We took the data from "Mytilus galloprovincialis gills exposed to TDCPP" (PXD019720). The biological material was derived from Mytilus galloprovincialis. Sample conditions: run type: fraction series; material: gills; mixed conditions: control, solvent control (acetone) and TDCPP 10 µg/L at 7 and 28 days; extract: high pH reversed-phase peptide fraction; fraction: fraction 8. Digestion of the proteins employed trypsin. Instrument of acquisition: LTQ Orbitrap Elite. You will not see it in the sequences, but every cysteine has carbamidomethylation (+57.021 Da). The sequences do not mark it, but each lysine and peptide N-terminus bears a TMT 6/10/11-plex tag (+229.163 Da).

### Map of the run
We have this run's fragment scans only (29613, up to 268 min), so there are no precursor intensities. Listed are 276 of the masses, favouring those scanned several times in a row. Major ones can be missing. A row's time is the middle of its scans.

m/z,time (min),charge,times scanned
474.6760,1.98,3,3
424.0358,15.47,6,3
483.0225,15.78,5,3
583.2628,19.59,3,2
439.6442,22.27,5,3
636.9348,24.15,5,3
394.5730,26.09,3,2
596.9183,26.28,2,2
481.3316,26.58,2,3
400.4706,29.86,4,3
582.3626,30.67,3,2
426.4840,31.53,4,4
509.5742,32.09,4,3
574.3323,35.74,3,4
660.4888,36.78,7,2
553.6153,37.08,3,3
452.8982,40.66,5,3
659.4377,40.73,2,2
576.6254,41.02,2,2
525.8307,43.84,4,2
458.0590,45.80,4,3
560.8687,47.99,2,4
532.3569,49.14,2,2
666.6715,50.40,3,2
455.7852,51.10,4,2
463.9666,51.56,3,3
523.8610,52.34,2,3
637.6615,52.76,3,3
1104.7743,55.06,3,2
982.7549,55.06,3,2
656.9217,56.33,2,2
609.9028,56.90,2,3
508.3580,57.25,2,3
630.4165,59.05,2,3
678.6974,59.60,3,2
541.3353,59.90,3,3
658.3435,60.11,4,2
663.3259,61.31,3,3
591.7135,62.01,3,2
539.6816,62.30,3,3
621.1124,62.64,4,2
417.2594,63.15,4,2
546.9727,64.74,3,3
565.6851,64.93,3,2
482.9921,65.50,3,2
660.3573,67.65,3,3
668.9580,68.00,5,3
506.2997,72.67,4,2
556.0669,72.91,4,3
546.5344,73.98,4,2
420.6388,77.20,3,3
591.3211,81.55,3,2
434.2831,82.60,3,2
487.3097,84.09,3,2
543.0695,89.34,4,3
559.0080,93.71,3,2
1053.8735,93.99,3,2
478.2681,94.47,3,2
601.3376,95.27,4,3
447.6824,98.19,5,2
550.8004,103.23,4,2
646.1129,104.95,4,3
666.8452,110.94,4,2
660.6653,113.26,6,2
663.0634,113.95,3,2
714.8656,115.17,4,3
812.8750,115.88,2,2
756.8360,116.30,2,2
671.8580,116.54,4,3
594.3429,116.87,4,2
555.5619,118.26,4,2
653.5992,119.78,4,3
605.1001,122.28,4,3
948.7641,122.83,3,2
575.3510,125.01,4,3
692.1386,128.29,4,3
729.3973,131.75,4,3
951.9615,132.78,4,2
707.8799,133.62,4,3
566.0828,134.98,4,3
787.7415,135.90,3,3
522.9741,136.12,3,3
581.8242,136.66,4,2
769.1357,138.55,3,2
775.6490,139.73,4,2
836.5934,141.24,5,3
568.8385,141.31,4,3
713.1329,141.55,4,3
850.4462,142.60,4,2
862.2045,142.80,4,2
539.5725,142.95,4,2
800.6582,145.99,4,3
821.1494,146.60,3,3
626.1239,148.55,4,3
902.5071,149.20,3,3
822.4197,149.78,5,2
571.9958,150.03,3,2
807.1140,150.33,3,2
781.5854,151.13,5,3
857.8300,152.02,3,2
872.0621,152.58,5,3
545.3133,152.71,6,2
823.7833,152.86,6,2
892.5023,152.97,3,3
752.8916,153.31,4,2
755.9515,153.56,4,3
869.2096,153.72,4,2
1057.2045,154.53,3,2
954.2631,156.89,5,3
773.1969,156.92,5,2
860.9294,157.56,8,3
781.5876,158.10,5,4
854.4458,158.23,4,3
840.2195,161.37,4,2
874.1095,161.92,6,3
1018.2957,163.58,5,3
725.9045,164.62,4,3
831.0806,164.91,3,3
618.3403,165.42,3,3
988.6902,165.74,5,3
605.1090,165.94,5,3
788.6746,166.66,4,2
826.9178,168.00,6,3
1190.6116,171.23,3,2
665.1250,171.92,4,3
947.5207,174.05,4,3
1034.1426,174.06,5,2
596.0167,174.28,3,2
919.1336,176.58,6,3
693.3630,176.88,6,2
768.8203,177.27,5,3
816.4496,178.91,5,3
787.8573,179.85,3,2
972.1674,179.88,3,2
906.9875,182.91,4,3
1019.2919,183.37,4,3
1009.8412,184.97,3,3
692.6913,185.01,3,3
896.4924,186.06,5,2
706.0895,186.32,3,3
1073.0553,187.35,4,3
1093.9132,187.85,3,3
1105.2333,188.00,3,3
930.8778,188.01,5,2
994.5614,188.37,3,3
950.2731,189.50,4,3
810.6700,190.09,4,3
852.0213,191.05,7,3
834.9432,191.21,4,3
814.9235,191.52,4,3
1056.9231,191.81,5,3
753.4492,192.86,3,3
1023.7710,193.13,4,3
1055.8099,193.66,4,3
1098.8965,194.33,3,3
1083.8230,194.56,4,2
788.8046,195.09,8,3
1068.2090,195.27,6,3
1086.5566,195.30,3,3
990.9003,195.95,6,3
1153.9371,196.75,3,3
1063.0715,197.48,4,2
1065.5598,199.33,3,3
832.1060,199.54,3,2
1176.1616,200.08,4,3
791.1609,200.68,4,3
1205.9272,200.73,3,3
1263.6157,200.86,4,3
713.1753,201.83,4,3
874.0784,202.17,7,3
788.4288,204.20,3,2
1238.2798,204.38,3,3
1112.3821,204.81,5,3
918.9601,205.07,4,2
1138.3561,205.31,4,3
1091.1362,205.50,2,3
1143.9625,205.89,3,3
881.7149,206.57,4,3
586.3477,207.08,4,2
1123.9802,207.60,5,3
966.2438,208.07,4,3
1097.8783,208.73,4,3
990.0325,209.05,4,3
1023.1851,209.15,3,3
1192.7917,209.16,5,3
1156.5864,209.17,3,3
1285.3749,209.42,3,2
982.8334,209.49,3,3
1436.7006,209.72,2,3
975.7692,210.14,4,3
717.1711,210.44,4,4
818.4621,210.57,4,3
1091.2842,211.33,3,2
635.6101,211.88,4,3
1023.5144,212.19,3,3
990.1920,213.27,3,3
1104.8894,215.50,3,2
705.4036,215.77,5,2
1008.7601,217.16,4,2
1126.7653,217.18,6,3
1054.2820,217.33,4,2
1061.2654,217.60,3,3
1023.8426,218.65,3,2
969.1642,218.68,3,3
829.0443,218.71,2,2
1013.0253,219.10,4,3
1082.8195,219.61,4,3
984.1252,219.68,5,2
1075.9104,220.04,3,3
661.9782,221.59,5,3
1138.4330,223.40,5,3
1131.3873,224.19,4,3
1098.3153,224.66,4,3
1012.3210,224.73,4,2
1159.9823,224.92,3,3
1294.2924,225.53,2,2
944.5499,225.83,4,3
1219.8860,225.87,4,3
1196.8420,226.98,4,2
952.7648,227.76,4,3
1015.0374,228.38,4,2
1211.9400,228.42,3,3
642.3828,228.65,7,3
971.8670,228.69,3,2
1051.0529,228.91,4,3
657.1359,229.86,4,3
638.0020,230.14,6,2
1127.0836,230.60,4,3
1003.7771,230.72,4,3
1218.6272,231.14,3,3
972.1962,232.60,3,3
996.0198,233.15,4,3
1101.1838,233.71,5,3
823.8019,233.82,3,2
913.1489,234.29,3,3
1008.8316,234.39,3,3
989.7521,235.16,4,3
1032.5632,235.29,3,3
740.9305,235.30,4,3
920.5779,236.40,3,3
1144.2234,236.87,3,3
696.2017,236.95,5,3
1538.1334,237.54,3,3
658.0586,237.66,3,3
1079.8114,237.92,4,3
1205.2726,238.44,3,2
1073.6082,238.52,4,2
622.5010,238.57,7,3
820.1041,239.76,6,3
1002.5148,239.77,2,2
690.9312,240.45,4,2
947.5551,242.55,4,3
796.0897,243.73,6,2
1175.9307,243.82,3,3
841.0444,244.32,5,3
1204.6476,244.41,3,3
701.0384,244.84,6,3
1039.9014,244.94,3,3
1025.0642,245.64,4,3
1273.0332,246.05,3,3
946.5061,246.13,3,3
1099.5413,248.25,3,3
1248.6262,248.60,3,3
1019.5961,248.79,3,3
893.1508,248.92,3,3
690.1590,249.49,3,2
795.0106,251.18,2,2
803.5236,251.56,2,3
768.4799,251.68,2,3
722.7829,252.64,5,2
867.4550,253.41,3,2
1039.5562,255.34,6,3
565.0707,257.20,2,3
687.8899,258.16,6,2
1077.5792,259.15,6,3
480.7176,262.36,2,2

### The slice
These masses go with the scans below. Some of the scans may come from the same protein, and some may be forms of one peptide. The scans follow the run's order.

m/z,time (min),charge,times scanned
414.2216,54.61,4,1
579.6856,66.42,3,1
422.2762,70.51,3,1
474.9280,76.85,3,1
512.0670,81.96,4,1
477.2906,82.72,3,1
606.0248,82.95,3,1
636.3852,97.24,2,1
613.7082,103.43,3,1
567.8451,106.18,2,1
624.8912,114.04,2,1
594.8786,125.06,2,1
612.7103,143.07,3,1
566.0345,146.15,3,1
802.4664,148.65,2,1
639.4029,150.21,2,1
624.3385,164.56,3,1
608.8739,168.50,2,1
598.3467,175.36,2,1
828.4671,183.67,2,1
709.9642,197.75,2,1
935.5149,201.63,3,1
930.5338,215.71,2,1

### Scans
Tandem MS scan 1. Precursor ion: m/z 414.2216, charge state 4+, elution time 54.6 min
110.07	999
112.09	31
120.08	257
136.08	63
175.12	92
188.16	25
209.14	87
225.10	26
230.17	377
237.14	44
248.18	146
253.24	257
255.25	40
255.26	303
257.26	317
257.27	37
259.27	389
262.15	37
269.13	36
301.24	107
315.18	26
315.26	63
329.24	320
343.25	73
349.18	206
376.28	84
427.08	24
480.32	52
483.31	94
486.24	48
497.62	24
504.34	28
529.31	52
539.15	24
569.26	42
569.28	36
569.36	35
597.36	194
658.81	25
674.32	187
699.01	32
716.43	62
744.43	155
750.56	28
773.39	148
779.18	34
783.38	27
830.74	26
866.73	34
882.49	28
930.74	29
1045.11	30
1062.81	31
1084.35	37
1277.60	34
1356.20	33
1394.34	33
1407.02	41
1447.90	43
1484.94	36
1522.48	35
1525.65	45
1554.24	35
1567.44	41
Matched peaks: y1 = 175.12, y2 = 262.15, y3 = 349.18, y4 = 486.24, y6 = 674.32, y7 = 773.39, b1 = 329.24, b3 = 483.31, b4 = 597.36, b5 = 744.43, y5-H2O = 569.28, a1 = 301.24, a4 = 569.36, a5 = 716.43, int HV-CO = 209.14, int HS = 225.10, int HV = 237.14, int PGN = 269.13, Imm-H = 110.07, Imm-R-NH3 = 112.09, Imm-F = 120.08, cleaved tag = 230.17
Match: VPGNFHVSTHSSR
Probability correct: 0.99
Other contenders: nothing close
From: Endoplasmic reticulum-Golgi intermediate compartment protein 1 (MGAL_10B013827, A0A8B6EDP9)

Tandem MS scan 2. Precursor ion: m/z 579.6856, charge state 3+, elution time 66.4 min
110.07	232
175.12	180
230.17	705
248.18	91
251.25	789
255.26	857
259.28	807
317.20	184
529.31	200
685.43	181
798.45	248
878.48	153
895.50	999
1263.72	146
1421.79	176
Matched peaks: y1 = 175.12, y5 = 529.31, y8 = 798.45, y9 = 895.50, b1 = 317.20, y9-NH3 = 878.48, cleaved tag = 230.17
Match: SPAKPPATPIGSR
Probability correct: 0.90
Other contenders: nothing close
From: Outer dynein arm-docking complex subunit 4 (MGAL_10B020476, A0A8B6DRX3)

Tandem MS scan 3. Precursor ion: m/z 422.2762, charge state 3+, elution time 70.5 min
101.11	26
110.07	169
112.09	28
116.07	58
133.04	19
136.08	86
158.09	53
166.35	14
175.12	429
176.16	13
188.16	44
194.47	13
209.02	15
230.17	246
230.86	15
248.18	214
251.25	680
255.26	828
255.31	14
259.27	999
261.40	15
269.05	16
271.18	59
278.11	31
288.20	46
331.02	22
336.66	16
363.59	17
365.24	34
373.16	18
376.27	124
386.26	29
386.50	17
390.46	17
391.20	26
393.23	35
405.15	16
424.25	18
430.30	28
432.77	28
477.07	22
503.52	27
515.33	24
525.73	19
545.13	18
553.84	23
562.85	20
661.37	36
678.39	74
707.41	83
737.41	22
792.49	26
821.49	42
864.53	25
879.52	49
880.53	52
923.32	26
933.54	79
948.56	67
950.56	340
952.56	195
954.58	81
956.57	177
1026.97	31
Matched peaks: y1 = 175.12, y2 = 288.20, y5 = 515.33, y6 = 678.39, b4 = 864.53, b4²⁺ = 432.77, y1-NH3 = 158.09, y2-NH3 = 271.18, y6-NH3 = 661.37, Imm-R-NH3 = 112.09, Imm-Y = 136.08, cleaved tag = 230.17
Match: KYGGLLR
Probability correct: 0.90
Other contenders: nothing close
From: hypoxia-inducible factor-proline dioxygenase (MGAL_10B000134, A0A8B6GVB1)

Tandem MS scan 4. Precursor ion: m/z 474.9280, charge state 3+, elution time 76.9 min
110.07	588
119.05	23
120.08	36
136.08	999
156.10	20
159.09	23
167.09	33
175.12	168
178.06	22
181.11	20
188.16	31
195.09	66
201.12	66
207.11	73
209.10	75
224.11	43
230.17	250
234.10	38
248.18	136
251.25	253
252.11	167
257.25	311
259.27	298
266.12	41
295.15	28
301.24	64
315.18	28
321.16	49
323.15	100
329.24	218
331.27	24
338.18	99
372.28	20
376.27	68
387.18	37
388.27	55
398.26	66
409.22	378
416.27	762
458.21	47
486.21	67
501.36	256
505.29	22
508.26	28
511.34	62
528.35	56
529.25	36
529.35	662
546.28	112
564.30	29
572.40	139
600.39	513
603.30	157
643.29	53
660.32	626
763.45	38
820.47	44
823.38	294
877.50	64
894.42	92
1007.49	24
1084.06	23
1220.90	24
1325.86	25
Matched peaks: y1 = 175.12, y2 = 338.18, y3 = 409.22, y4 = 546.28, y5 = 603.30, y6 = 660.32, y7 = 823.38, y8 = 894.42, b1 = 329.24, b2 = 416.27, b3 = 529.35, b4 = 600.39, b5 = 763.45, b6 = 820.47, b7 = 877.50, y2-NH3 = 321.16, y4-NH3 = 529.25, y6-NH3 = 643.29, b2-H2O = 398.26, b3-H2O = 511.34, a1 = 301.24, a2 = 388.27, a3 = 501.36, a4 = 572.40, int GH-CO = 167.09, int HA-CO = 181.11, int GH = 195.09, int SL = 201.12, int HA = 209.10, int GGH = 252.11, int GHA = 266.12, int GGHA = 323.15, Imm-H = 110.07, Imm-Y = 136.08, cleaved tag = 230.17
Match: VSLAYGGHAYR
Probability correct: 0.99
Other contenders: nothing close
From: Uncharacterized protein (MGAL_10B007170, A0A8B6D801)

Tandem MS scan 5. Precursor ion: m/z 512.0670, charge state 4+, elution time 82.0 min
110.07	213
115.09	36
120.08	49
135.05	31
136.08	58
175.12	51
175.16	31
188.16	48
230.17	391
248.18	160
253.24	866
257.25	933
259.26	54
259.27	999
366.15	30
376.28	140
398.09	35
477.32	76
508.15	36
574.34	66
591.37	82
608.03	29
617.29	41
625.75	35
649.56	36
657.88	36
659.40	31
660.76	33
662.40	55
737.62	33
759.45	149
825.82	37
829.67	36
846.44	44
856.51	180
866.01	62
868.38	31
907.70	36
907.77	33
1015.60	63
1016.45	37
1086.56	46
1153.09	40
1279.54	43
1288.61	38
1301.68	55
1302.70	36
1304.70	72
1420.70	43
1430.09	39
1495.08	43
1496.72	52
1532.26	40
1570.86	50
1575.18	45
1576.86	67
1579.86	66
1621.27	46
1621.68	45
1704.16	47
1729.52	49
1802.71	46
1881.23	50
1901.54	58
Matched peaks: y1 = 376.28, y2 = 477.32, y3 = 591.37, y4 = 662.40, y5 = 759.45, y6 = 856.51, y3-NH3 = 574.34, Imm-F = 120.08, cleaved tag = 230.17
Match: KFELGRPPANTK
Probability correct: 0.90
Other contenders: nothing close
From: 40S ribosomal protein S8 (MGAL_10B083017, A0A8B6E237)

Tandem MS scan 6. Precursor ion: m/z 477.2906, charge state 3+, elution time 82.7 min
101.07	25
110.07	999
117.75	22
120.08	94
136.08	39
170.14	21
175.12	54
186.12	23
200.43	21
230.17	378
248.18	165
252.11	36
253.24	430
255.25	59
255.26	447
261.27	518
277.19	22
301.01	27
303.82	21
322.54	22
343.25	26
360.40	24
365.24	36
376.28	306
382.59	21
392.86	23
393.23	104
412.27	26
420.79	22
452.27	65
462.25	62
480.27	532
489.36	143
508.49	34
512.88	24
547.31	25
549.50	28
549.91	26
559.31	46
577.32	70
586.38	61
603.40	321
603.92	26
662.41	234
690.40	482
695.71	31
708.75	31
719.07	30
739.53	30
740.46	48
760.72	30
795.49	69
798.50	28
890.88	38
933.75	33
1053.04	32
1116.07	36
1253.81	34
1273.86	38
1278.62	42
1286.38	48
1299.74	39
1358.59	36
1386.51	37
Matched peaks: y1 = 376.28, y2 = 489.36, y3 = 603.40, y4 = 740.46, b1 = 393.23, b2 = 480.27, b3 = 577.32, b4 = 690.40, y3-NH3 = 586.38, b2-H2O = 462.25, b3-H2O = 559.31, a1 = 365.24, a2 = 452.27, a4 = 662.41, int HN = 252.11, Imm-H = 110.07, Imm-Y = 136.08, cleaved tag = 230.17
Match: YSPLHNIK
Probability correct: 0.99
Other contenders: nothing close
From: Prolyl endopeptidase (MGAL_10B066831, A0A8B6BMG3)

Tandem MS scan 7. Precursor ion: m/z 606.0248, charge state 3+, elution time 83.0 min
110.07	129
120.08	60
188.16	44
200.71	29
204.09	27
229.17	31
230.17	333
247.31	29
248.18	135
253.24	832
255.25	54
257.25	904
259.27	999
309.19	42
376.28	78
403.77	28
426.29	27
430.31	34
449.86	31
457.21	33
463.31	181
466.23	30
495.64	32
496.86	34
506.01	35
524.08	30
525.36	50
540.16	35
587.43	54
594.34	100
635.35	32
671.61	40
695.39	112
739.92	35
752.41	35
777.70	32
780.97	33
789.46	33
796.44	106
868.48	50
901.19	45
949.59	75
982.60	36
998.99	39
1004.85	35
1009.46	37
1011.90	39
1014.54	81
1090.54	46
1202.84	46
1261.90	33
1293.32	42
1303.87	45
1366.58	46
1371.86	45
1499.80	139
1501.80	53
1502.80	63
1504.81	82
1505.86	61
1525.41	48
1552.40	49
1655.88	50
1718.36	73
Matched peaks: y1 = 376.28, y2 = 463.31, y3 = 594.34, y4 = 695.39, y5 = 796.44, y7 = 1014.54, b1 = 587.43, b4 = 949.59, Imm-F = 120.08, cleaved tag = 230.17
Match: KSQFATTMSK
Probability correct: 0.90
Other contenders: nothing close
From: non-specific serine/threonine protein kinase (MGAL_10B009719, A0A8B6DTD9)

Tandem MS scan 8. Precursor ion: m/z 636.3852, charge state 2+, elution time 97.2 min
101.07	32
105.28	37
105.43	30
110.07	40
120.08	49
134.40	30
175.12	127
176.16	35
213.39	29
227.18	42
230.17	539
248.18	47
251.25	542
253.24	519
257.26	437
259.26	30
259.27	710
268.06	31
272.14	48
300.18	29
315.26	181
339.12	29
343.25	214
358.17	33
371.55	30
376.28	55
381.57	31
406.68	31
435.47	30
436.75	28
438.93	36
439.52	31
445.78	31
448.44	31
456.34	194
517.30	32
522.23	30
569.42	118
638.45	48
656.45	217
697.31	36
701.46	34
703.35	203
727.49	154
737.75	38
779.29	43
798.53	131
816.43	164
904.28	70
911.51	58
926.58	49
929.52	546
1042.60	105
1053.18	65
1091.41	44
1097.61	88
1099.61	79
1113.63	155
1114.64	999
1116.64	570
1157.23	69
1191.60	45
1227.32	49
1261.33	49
Matched peaks: y1 = 175.12, y7 = 703.35, y8 = 816.43, y9 = 929.52, b1 = 343.25, b2 = 456.34, b3 = 569.42, b4 = 656.45, b5 = 727.49, b6 = 798.53, b7 = 926.58, y2-NH3 = 272.14, y9-H2O = 911.51, b4-H2O = 638.45, a1 = 315.26, int SAAQ = 358.17, Imm-Q = 101.07, cleaved tag = 230.17
Match: ILISAAQGNR
Probability correct: 0.99
Other contenders: nothing close
From: Annexin (MGAL_10B016118, A0A8B6CIM9)

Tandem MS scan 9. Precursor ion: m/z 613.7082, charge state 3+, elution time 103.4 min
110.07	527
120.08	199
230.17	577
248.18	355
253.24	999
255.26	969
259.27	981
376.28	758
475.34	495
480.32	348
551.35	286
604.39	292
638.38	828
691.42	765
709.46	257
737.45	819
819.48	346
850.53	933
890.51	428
Matched peaks: y1 = 376.28, y2 = 475.34, y3 = 604.39, y4 = 691.42, y5 = 819.48, y6 = 890.51, b2 = 480.32, b3 = 551.35, b4 = 638.38, b5 = 737.45, b6 = 850.53, a5 = 709.46, Imm-H = 110.07, cleaved tag = 230.17
Match: LHASVLVAQSEVK
Probability correct: 0.99
Other contenders: nothing close
From: Outer dynein arm-docking complex subunit 4 (MGAL_10B020476, A0A8B6DRX3)

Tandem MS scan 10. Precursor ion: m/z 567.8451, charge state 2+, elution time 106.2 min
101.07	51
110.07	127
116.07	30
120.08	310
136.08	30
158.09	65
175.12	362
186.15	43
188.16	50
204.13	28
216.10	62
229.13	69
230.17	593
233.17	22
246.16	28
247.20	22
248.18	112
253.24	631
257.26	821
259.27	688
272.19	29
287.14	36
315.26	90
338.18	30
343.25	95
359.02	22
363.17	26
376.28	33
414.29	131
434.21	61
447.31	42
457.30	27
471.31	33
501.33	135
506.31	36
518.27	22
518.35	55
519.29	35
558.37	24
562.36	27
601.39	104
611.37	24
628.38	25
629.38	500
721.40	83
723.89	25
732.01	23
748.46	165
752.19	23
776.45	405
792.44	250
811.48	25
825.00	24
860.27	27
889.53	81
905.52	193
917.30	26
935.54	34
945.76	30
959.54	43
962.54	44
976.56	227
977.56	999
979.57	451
Matched peaks: y1 = 175.12, y2 = 246.16, y4 = 506.31, y6 = 721.40, y7 = 792.44, b1 = 343.25, b2 = 414.29, b3 = 501.33, b4 = 629.38, b5 = 776.45, b6 = 889.53, y1-NH3 = 158.09, y2-NH3 = 229.13, b4-H2O = 611.37, a1 = 315.26, a4 = 601.39, a5 = 748.46, int ASQ = 287.14, int SQF = 363.17, int ASQF = 434.21, Imm-Q = 101.07, Imm-F = 120.08, cleaved tag = 230.17
Match: LASQFIAR
Probability correct: 0.99
Other contenders: nothing close
From: Apoptosis inhibitor 5 (MGAL_10B004225, A0A8B6BZA9)

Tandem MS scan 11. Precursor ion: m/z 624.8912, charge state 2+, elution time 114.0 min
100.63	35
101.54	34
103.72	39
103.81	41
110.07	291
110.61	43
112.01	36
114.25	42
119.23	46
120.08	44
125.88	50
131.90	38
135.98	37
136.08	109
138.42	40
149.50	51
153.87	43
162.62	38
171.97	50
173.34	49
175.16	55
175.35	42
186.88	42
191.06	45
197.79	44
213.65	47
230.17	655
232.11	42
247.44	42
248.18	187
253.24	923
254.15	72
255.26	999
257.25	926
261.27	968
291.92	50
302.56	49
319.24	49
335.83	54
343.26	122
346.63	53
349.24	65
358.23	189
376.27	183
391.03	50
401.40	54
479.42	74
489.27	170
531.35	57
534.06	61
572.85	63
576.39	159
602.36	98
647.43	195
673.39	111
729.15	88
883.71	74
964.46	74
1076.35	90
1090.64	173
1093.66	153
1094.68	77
Matched peaks: y1 = 376.27, y3 = 576.39, y4 = 647.43, b1 = 358.23, b2 = 489.27, b3 = 602.36, b4 = 673.39, cleaved tag = 230.17
Match: QMLASLK
Probability correct: 0.90
Other contenders: nothing close
From: Protein kinase domain-containing protein (MGAL_10B041998, A0A8B6DPF9)

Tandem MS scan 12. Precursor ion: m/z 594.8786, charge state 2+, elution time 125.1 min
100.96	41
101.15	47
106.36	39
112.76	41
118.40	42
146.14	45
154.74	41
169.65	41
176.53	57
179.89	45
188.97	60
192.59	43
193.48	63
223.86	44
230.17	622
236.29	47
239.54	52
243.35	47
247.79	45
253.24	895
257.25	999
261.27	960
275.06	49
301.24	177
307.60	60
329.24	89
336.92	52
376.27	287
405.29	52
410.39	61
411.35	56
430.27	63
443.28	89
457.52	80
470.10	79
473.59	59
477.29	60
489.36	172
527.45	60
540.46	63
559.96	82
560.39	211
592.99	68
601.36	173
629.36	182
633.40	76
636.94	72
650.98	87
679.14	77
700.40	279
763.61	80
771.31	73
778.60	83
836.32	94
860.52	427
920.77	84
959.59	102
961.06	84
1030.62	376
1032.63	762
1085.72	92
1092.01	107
Matched peaks: y1 = 376.27, y2 = 489.36, y3 = 560.39, y6 = 860.52, b1 = 329.24, b3 = 443.28, b4 = 629.36, b5 = 700.40, a1 = 301.24, a4 = 601.36, cleaved tag = 230.17
Match: VGGWALK
Probability correct: 0.98
Other contenders: nothing close
From: Uncharacterized protein (MGAL_10B004155, A0A8B6H9Y8)

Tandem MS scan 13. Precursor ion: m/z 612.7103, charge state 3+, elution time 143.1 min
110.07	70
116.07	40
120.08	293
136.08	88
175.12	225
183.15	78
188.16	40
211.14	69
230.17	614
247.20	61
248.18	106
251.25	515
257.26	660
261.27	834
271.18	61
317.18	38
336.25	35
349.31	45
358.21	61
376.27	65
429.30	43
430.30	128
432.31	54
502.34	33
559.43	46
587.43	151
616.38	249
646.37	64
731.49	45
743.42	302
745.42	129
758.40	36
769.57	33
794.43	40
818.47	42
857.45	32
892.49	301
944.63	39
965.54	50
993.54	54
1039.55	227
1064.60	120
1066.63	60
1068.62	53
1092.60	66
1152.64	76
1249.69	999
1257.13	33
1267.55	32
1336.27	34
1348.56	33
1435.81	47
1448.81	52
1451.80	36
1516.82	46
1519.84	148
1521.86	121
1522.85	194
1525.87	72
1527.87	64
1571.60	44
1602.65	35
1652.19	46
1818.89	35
Matched peaks: y1 = 175.12, y4 = 502.34, y6 = 616.38, y7 = 745.42, y8 = 892.49, y9 = 1039.55, y10 = 1152.64, y11 = 1249.69, b1 = 587.43, b4 = 944.63, y2-NH3 = 271.18, a1 = 559.43, a3 = 769.57, int PLF = 358.21, Imm-F = 120.08, cleaved tag = 230.17
Match: KPLFFEGGTILR
Probability correct: 0.99
Other contenders: nothing close
From: 5'-nucleotidase (MGAL_10B049429, A0A8B6F3T1)

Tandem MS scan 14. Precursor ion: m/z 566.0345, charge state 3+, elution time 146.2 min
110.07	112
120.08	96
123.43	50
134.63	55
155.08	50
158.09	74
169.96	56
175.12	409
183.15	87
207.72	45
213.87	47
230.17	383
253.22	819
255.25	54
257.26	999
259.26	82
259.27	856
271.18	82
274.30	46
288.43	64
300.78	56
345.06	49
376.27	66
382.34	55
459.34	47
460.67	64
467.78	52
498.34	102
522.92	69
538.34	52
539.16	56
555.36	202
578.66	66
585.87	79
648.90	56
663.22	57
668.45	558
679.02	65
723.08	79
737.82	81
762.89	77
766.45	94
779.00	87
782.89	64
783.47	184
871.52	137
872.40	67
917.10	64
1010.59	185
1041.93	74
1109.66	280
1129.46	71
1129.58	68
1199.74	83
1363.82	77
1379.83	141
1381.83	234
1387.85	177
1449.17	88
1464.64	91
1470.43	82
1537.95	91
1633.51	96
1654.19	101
Matched peaks: y1 = 175.12, y4 = 498.34, y5 = 555.36, y6 = 668.45, y7 = 783.47, y9 = 1010.59, y10 = 1109.66, y1-NH3 = 158.09, y2-NH3 = 271.18, y5-NH3 = 538.34, y7-NH3 = 766.45, cleaved tag = 230.17
Match: KVNLDLGPLLR
Probability correct: 0.99
Other contenders: nothing close
From: Uncharacterized protein (MGAL_10B072253, A0A8B6ETQ0)

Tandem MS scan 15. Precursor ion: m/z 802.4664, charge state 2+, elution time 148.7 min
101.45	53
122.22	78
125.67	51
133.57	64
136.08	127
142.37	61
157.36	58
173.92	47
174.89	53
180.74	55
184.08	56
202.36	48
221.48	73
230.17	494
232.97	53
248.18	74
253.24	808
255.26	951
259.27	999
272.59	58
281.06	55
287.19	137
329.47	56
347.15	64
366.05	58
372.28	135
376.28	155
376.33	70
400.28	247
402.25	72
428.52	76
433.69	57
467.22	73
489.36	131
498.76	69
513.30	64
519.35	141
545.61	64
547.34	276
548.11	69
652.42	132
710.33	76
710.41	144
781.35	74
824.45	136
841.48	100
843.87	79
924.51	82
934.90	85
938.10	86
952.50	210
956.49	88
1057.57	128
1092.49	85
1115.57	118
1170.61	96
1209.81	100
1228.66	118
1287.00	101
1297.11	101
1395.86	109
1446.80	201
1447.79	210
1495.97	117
Matched peaks: y1 = 376.28, y2 = 489.36, y3 = 652.42, b1 = 287.19, b2 = 400.28, b3 = 547.34, b4 = 710.41, b5 = 824.45, b6 = 952.50, b7 = 1115.57, b8 = 1228.66, a2 = 372.28, a3 = 519.35, a6 = 924.51, Imm-Y = 136.08, cleaved tag = 230.17
Match: GLFYNQYLK
Probability correct: 0.99
Other contenders: nothing close
From: Prolyl endopeptidase (MGAL_10B066831, A0A8B6BMG3)

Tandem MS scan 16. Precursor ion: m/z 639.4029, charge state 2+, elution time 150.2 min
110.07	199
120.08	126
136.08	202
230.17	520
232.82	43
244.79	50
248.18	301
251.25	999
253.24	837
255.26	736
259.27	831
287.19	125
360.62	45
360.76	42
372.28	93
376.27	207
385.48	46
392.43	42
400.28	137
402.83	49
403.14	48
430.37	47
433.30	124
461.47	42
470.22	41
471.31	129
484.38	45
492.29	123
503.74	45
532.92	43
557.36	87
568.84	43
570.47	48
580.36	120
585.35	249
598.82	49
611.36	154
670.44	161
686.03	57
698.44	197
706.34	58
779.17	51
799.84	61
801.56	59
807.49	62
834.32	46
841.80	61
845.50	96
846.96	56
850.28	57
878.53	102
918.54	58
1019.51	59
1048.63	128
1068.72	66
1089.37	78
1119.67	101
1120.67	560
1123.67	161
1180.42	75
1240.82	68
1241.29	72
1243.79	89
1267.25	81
Matched peaks: y1 = 376.27, y2 = 433.30, y3 = 580.36, y5 = 807.49, y6 = 878.53, b1 = 287.19, b2 = 400.28, b3 = 471.31, b4 = 585.35, b5 = 698.44, b6 = 845.50, a2 = 372.28, a4 = 557.36, a5 = 670.44, Imm-F = 120.08, cleaved tag = 230.17
Match: GLANLFGK
Probability correct: 0.99
Other contenders: nothing close
From: Dynein heavy chain, axonemal (MGAL_10B017921, A0A8B6F8K2)

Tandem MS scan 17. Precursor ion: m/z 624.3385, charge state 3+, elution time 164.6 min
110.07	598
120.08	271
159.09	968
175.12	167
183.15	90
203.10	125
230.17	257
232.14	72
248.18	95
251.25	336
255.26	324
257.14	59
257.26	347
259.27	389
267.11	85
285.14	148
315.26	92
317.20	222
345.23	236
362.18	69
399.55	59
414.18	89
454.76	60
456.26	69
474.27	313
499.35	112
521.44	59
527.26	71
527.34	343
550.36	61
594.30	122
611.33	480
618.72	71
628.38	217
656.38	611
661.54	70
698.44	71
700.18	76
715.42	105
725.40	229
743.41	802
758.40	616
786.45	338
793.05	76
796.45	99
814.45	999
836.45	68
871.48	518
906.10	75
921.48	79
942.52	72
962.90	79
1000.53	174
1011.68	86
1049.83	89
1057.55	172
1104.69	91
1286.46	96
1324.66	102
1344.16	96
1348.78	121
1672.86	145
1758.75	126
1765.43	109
Matched peaks: y1 = 175.12, y2 = 232.14, y3 = 345.23, y4 = 474.27, y5 = 611.33, y6 = 758.40, y7 = 871.48, y8 = 1057.55, b1 = 317.20, b3 = 527.34, b4 = 656.38, b5 = 743.41, b6 = 814.45, b7 = 1000.53, y4-H2O = 456.26, y5-NH3 = 594.30, b5-H2O = 725.40, b6-H2O = 796.45, a3 = 499.35, a4 = 628.38, a5 = 715.42, a6 = 786.45, int FH-CO = 257.14, int HE = 267.11, int FH = 285.14, int FHE = 414.18, int LFHE = 527.26, Imm-H = 110.07, Imm-F = 120.08, Imm-W = 159.09, cleaved tag = 230.17
Match: SPLESAWLFHEIGR
Probability correct: 0.99
Other contenders: nothing close
From: Outer dynein arm-docking complex subunit 4 (MGAL_10B020476, A0A8B6DRX3)

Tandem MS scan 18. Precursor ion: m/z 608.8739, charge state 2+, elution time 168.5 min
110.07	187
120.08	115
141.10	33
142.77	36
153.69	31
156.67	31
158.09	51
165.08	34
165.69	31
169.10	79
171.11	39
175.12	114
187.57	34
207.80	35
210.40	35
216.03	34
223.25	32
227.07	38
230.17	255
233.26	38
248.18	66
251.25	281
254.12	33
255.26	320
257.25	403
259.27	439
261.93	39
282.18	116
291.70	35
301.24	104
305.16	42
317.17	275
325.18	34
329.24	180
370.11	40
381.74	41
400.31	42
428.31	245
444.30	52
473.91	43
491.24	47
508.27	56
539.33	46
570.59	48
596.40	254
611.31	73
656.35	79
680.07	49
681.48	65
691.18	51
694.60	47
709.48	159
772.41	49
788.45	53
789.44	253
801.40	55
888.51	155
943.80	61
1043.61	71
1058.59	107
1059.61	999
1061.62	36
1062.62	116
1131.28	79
Matched peaks: y1 = 175.12, y3 = 508.27, y6 = 789.44, y7 = 888.51, b1 = 329.24, b2 = 428.31, b4 = 596.40, b5 = 709.48, y1-NH3 = 158.09, y2-NH3 = 305.16, y3-NH3 = 491.24, y6-NH3 = 772.41, a1 = 301.24, a2 = 400.31, a5 = 681.48, int PAI = 282.18, Imm-F = 120.08, cleaved tag = 230.17
Match: VVPAIWFR
Probability correct: 0.98
Other contenders: nothing close
From: Endoplasmic reticulum-Golgi intermediate compartment protein 1 (MGAL_10B013827, A0A8B6EDP9)

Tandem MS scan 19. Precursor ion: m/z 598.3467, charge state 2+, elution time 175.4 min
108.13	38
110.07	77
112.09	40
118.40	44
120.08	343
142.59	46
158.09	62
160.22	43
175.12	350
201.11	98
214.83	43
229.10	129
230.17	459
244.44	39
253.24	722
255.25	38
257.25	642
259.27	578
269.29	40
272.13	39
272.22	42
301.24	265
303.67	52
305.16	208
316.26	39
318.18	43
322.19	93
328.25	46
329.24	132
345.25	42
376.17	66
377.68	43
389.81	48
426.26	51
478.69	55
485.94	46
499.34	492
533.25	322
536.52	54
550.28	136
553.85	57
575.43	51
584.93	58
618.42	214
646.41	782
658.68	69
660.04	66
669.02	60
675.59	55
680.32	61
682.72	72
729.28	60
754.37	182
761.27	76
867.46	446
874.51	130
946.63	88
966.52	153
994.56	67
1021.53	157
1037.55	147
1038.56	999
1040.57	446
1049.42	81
Matched peaks: y1 = 175.12, y2 = 322.19, y4 = 550.28, y6 = 754.37, y7 = 867.46, b1 = 329.24, b3 = 499.34, b4 = 646.41, b6 = 874.51, y1-NH3 = 158.09, y2-NH3 = 305.16, y4-NH3 = 533.25, y5-NH3 = 680.32, a1 = 301.24, a4 = 618.42, int LGF = 318.18, int FPM = 376.17, Imm-R-NH3 = 112.09, Imm-F = 120.08, cleaved tag = 230.17
Match: VLGFPMFR
Probability correct: 0.99
Other contenders: nothing close
From: non-specific serine/threonine protein kinase (MGAL_10B009719, A0A8B6DTD9)

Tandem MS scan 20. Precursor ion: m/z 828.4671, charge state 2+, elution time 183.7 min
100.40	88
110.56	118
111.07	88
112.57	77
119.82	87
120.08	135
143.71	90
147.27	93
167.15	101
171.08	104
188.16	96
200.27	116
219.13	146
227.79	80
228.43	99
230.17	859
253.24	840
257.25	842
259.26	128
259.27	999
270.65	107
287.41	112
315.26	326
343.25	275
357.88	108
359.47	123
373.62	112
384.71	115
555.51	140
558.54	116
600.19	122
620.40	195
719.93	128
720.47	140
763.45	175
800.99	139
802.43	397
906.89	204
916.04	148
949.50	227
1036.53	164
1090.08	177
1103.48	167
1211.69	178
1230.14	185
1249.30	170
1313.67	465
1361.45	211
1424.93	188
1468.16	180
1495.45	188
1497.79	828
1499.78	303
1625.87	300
Matched peaks: y3 = 620.40, y9 = 1313.67, b1 = 343.25, b5 = 802.43, b6 = 949.50, b7 = 1036.53, a1 = 315.26, Imm-F = 120.08, cleaved tag = 230.17
Match: IACLDFSLMK
Probability correct: 0.90
Other contenders: nothing close
From: T-complex protein 1 subunit alpha (MGAL_10B085441, A0A8B6DIG2)

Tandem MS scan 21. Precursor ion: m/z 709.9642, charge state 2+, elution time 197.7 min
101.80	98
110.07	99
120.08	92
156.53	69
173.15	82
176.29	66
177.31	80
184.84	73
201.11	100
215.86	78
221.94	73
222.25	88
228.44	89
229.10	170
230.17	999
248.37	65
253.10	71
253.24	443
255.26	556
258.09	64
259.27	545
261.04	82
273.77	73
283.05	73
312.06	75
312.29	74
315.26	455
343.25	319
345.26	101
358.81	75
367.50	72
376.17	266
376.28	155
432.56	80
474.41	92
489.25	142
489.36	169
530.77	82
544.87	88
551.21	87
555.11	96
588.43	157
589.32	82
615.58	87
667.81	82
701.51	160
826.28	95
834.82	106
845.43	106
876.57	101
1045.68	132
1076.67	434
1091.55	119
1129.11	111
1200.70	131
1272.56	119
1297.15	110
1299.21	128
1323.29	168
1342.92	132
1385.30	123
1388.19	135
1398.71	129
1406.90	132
Matched peaks: y1 = 376.28, y2 = 489.36, y3 = 588.43, y4 = 701.51, y7 = 1076.67, b1 = 343.25, a1 = 315.26, Imm-F = 120.08, cleaved tag = 230.17
Match: IPMFIVLK
Probability correct: 0.70
Other contenders: nothing close
From: Prolyl endopeptidase (MGAL_10B066831, A0A8B6BMG3), if the peptide is right

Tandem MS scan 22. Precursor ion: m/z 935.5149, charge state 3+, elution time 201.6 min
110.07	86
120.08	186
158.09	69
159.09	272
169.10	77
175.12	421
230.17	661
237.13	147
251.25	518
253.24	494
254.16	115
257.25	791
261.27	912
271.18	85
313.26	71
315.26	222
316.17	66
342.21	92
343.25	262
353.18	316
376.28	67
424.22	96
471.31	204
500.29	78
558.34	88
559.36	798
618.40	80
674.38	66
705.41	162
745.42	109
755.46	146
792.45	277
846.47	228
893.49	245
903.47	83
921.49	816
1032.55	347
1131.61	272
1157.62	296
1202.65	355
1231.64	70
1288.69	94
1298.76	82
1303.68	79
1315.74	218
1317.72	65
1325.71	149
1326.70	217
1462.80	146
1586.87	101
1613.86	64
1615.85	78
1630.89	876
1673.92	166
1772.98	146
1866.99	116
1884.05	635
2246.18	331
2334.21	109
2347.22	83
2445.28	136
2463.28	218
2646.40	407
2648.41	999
Matched peaks: y1 = 175.12, y5 = 559.36, y6 = 674.38, y7 = 745.42, y8 = 846.47, y9 = 1032.55, y10 = 1131.61, y11 = 1202.65, y12 = 1315.74, y13 = 1462.80, y15 = 1630.89, y17 = 1884.05, y21 = 2334.21, y22²⁺ = 1231.64, b1 = 343.25, b2 = 471.31, b3 = 558.34, b4 = 705.41, b5 = 792.45, b6 = 921.49, b13 = 1673.92, b14 = 1772.98, b18 = 2246.18, b19 = 2347.22, y1-NH3 = 158.09, y2-NH3 = 271.18, y3-NH3 = 342.21, y15-NH3 = 1613.86, b6-H2O = 903.47, b8-NH3 = 1157.62, b10-NH3 = 1325.71, a1 = 315.26, a6 = 893.49, int PA = 169.10, int PR = 254.16, int PAF = 316.17, int PAFLA = 500.29, Imm-F = 120.08, Imm-W = 159.09, cleaved tag = 230.17, b10-NH3 M+1 = 1326.70
Match: LQSFSEPRPAFLAVWTADTVALR
Probability correct: 0.99
Other contenders: nothing close
From: C1q domain-containing protein (MGAL_10B072756, A0A8B6D0S5)

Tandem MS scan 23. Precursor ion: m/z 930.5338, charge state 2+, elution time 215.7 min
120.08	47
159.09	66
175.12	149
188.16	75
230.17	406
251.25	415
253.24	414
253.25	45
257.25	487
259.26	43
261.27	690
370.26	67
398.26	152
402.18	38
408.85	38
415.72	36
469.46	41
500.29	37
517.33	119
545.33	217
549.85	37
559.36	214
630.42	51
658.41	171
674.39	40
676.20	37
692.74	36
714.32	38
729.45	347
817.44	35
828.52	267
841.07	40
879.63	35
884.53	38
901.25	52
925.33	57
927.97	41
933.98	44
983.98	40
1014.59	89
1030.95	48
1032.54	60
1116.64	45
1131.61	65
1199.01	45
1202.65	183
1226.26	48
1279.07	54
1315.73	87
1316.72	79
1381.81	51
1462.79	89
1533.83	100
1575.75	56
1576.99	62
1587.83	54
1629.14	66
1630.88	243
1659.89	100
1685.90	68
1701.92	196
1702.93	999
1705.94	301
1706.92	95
Against scan 22, the neutral mass is about 944.47 Da lighter. The peaks in common include that scan's y1, y5, y6, y9, y10, y11, y12 and y13. Moved by the same mass: scan 22's b13 to 729.45 (b5 here), b14 to 828.52 (b6 here).
Matched peaks: y1 = 175.12, y5 = 559.36, y6 = 674.39, y9 = 1032.54, y10 = 1131.61, y11 = 1202.65, y12 = 1315.73, y13 = 1462.79, y14 = 1533.83, b2 = 398.26, b3 = 545.33, b4 = 658.41, b5 = 729.45, b6 = 828.52, b7 = 1014.59, a2 = 370.26, a3 = 517.33, a4 = 630.42, Imm-F = 120.08, Imm-W = 159.09, cleaved tag = 230.17
Match: PAFLAVWTADTVALR
Probability correct: 0.99
Other contenders: nothing close
From: C1q domain-containing protein (MGAL_10B072756, A0A8B6D0S5)

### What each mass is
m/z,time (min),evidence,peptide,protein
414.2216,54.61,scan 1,VPGNFHVSTHSSR,Endoplasmic reticulum-Golgi intermediate compartment protein 1 (A0A8B6EDP9)
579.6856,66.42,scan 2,SPAKPPATPIGSR,Outer dynein arm-docking complex subunit 4 (A0A8B6DRX3)
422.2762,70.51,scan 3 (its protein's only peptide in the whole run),KYGGLLR,hypoxia-inducible factor-proline dioxygenase (A0A8B6GVB1) (rests on one peptide)
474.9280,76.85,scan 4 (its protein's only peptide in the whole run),VSLAYGGHAYR,Uncharacterized protein (A0A8B6D801) (rests on one peptide)
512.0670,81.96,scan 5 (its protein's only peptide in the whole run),KFELGRPPANTK,40S ribosomal protein S8 (A0A8B6E237) (rests on one peptide)
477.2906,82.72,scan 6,YSPLHNIK,Prolyl endopeptidase (A0A8B6BMG3)
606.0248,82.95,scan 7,KSQFATTMSK,non-specific serine/threonine protein kinase (A0A8B6DTD9)
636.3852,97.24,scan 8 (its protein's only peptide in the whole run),ILISAAQGNR,Annexin (A0A8B6CIM9) (rests on one peptide)
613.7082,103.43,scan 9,LHASVLVAQSEVK,Outer dynein arm-docking complex subunit 4 (A0A8B6DRX3)
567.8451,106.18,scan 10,LASQFIAR,Apoptosis inhibitor 5 (A0A8B6BZA9)
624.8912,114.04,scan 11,QMLASLK,Protein kinase domain-containing protein (A0A8B6DPF9)
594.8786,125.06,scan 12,VGGWALK,Uncharacterized protein (A0A8B6H9Y8)
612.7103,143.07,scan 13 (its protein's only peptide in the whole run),KPLFFEGGTILR,5'-nucleotidase (A0A8B6F3T1) (rests on one peptide)
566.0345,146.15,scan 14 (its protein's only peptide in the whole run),KVNLDLGPLLR,Uncharacterized protein (A0A8B6ETQ0) (rests on one peptide)
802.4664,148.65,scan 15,GLFYNQYLK,Prolyl endopeptidase (A0A8B6BMG3)
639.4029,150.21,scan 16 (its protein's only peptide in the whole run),GLANLFGK,"Dynein heavy chain, axonemal (A0A8B6F8K2) (rests on one peptide)"
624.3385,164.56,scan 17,SPLESAWLFHEIGR,Outer dynein arm-docking complex subunit 4 (A0A8B6DRX3)
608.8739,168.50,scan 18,VVPAIWFR,Endoplasmic reticulum-Golgi intermediate compartment protein 1 (A0A8B6EDP9)
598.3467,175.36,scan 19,VLGFPMFR,non-specific serine/threonine protein kinase (A0A8B6DTD9)
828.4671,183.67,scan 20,IACLDFSLMK,T-complex protein 1 subunit alpha (A0A8B6DIG2)
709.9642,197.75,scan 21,IPMFIVLK (uncertain),"Prolyl endopeptidase (A0A8B6BMG3), if the peptide is right"
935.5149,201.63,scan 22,LQSFSEPRPAFLAVWTADTVALR,C1q domain-containing protein (A0A8B6D0S5)
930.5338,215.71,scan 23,PAFLAVWTADTVALR,C1q domain-containing protein (A0A8B6D0S5)

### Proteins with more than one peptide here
- Scans 1 and 18: 2 peptides of Endoplasmic reticulum-Golgi intermediate compartment protein 1 (MGAL_10B013827, A0A8B6EDP9). These scans cover residues 125-137 and 225-232 of its 290 residues.
- Scans 2, 9 and 17: 3 peptides of Outer dynein arm-docking complex subunit 4 (MGAL_10B020476, A0A8B6DRX3). These scans cover residues 415-428, 460-472 and 580-592 of its 674 residues.
- Scans 6 and 15: 2 peptides of Prolyl endopeptidase (MGAL_10B066831, A0A8B6BMG3). These scans cover residues 183-191 and 613-620 of its 708 residues. Scan 21 may belong here too.
- Scans 7 and 19: 2 peptides of non-specific serine/threonine protein kinase (MGAL_10B009719, A0A8B6DTD9). These scans cover residues 302-311 and 472-479 of its 536 residues.
- Scans 22 and 23: 2 peptides of C1q domain-containing protein (MGAL_10B072756, A0A8B6D0S5). These scans cover residues 158-180 of its 296 residues.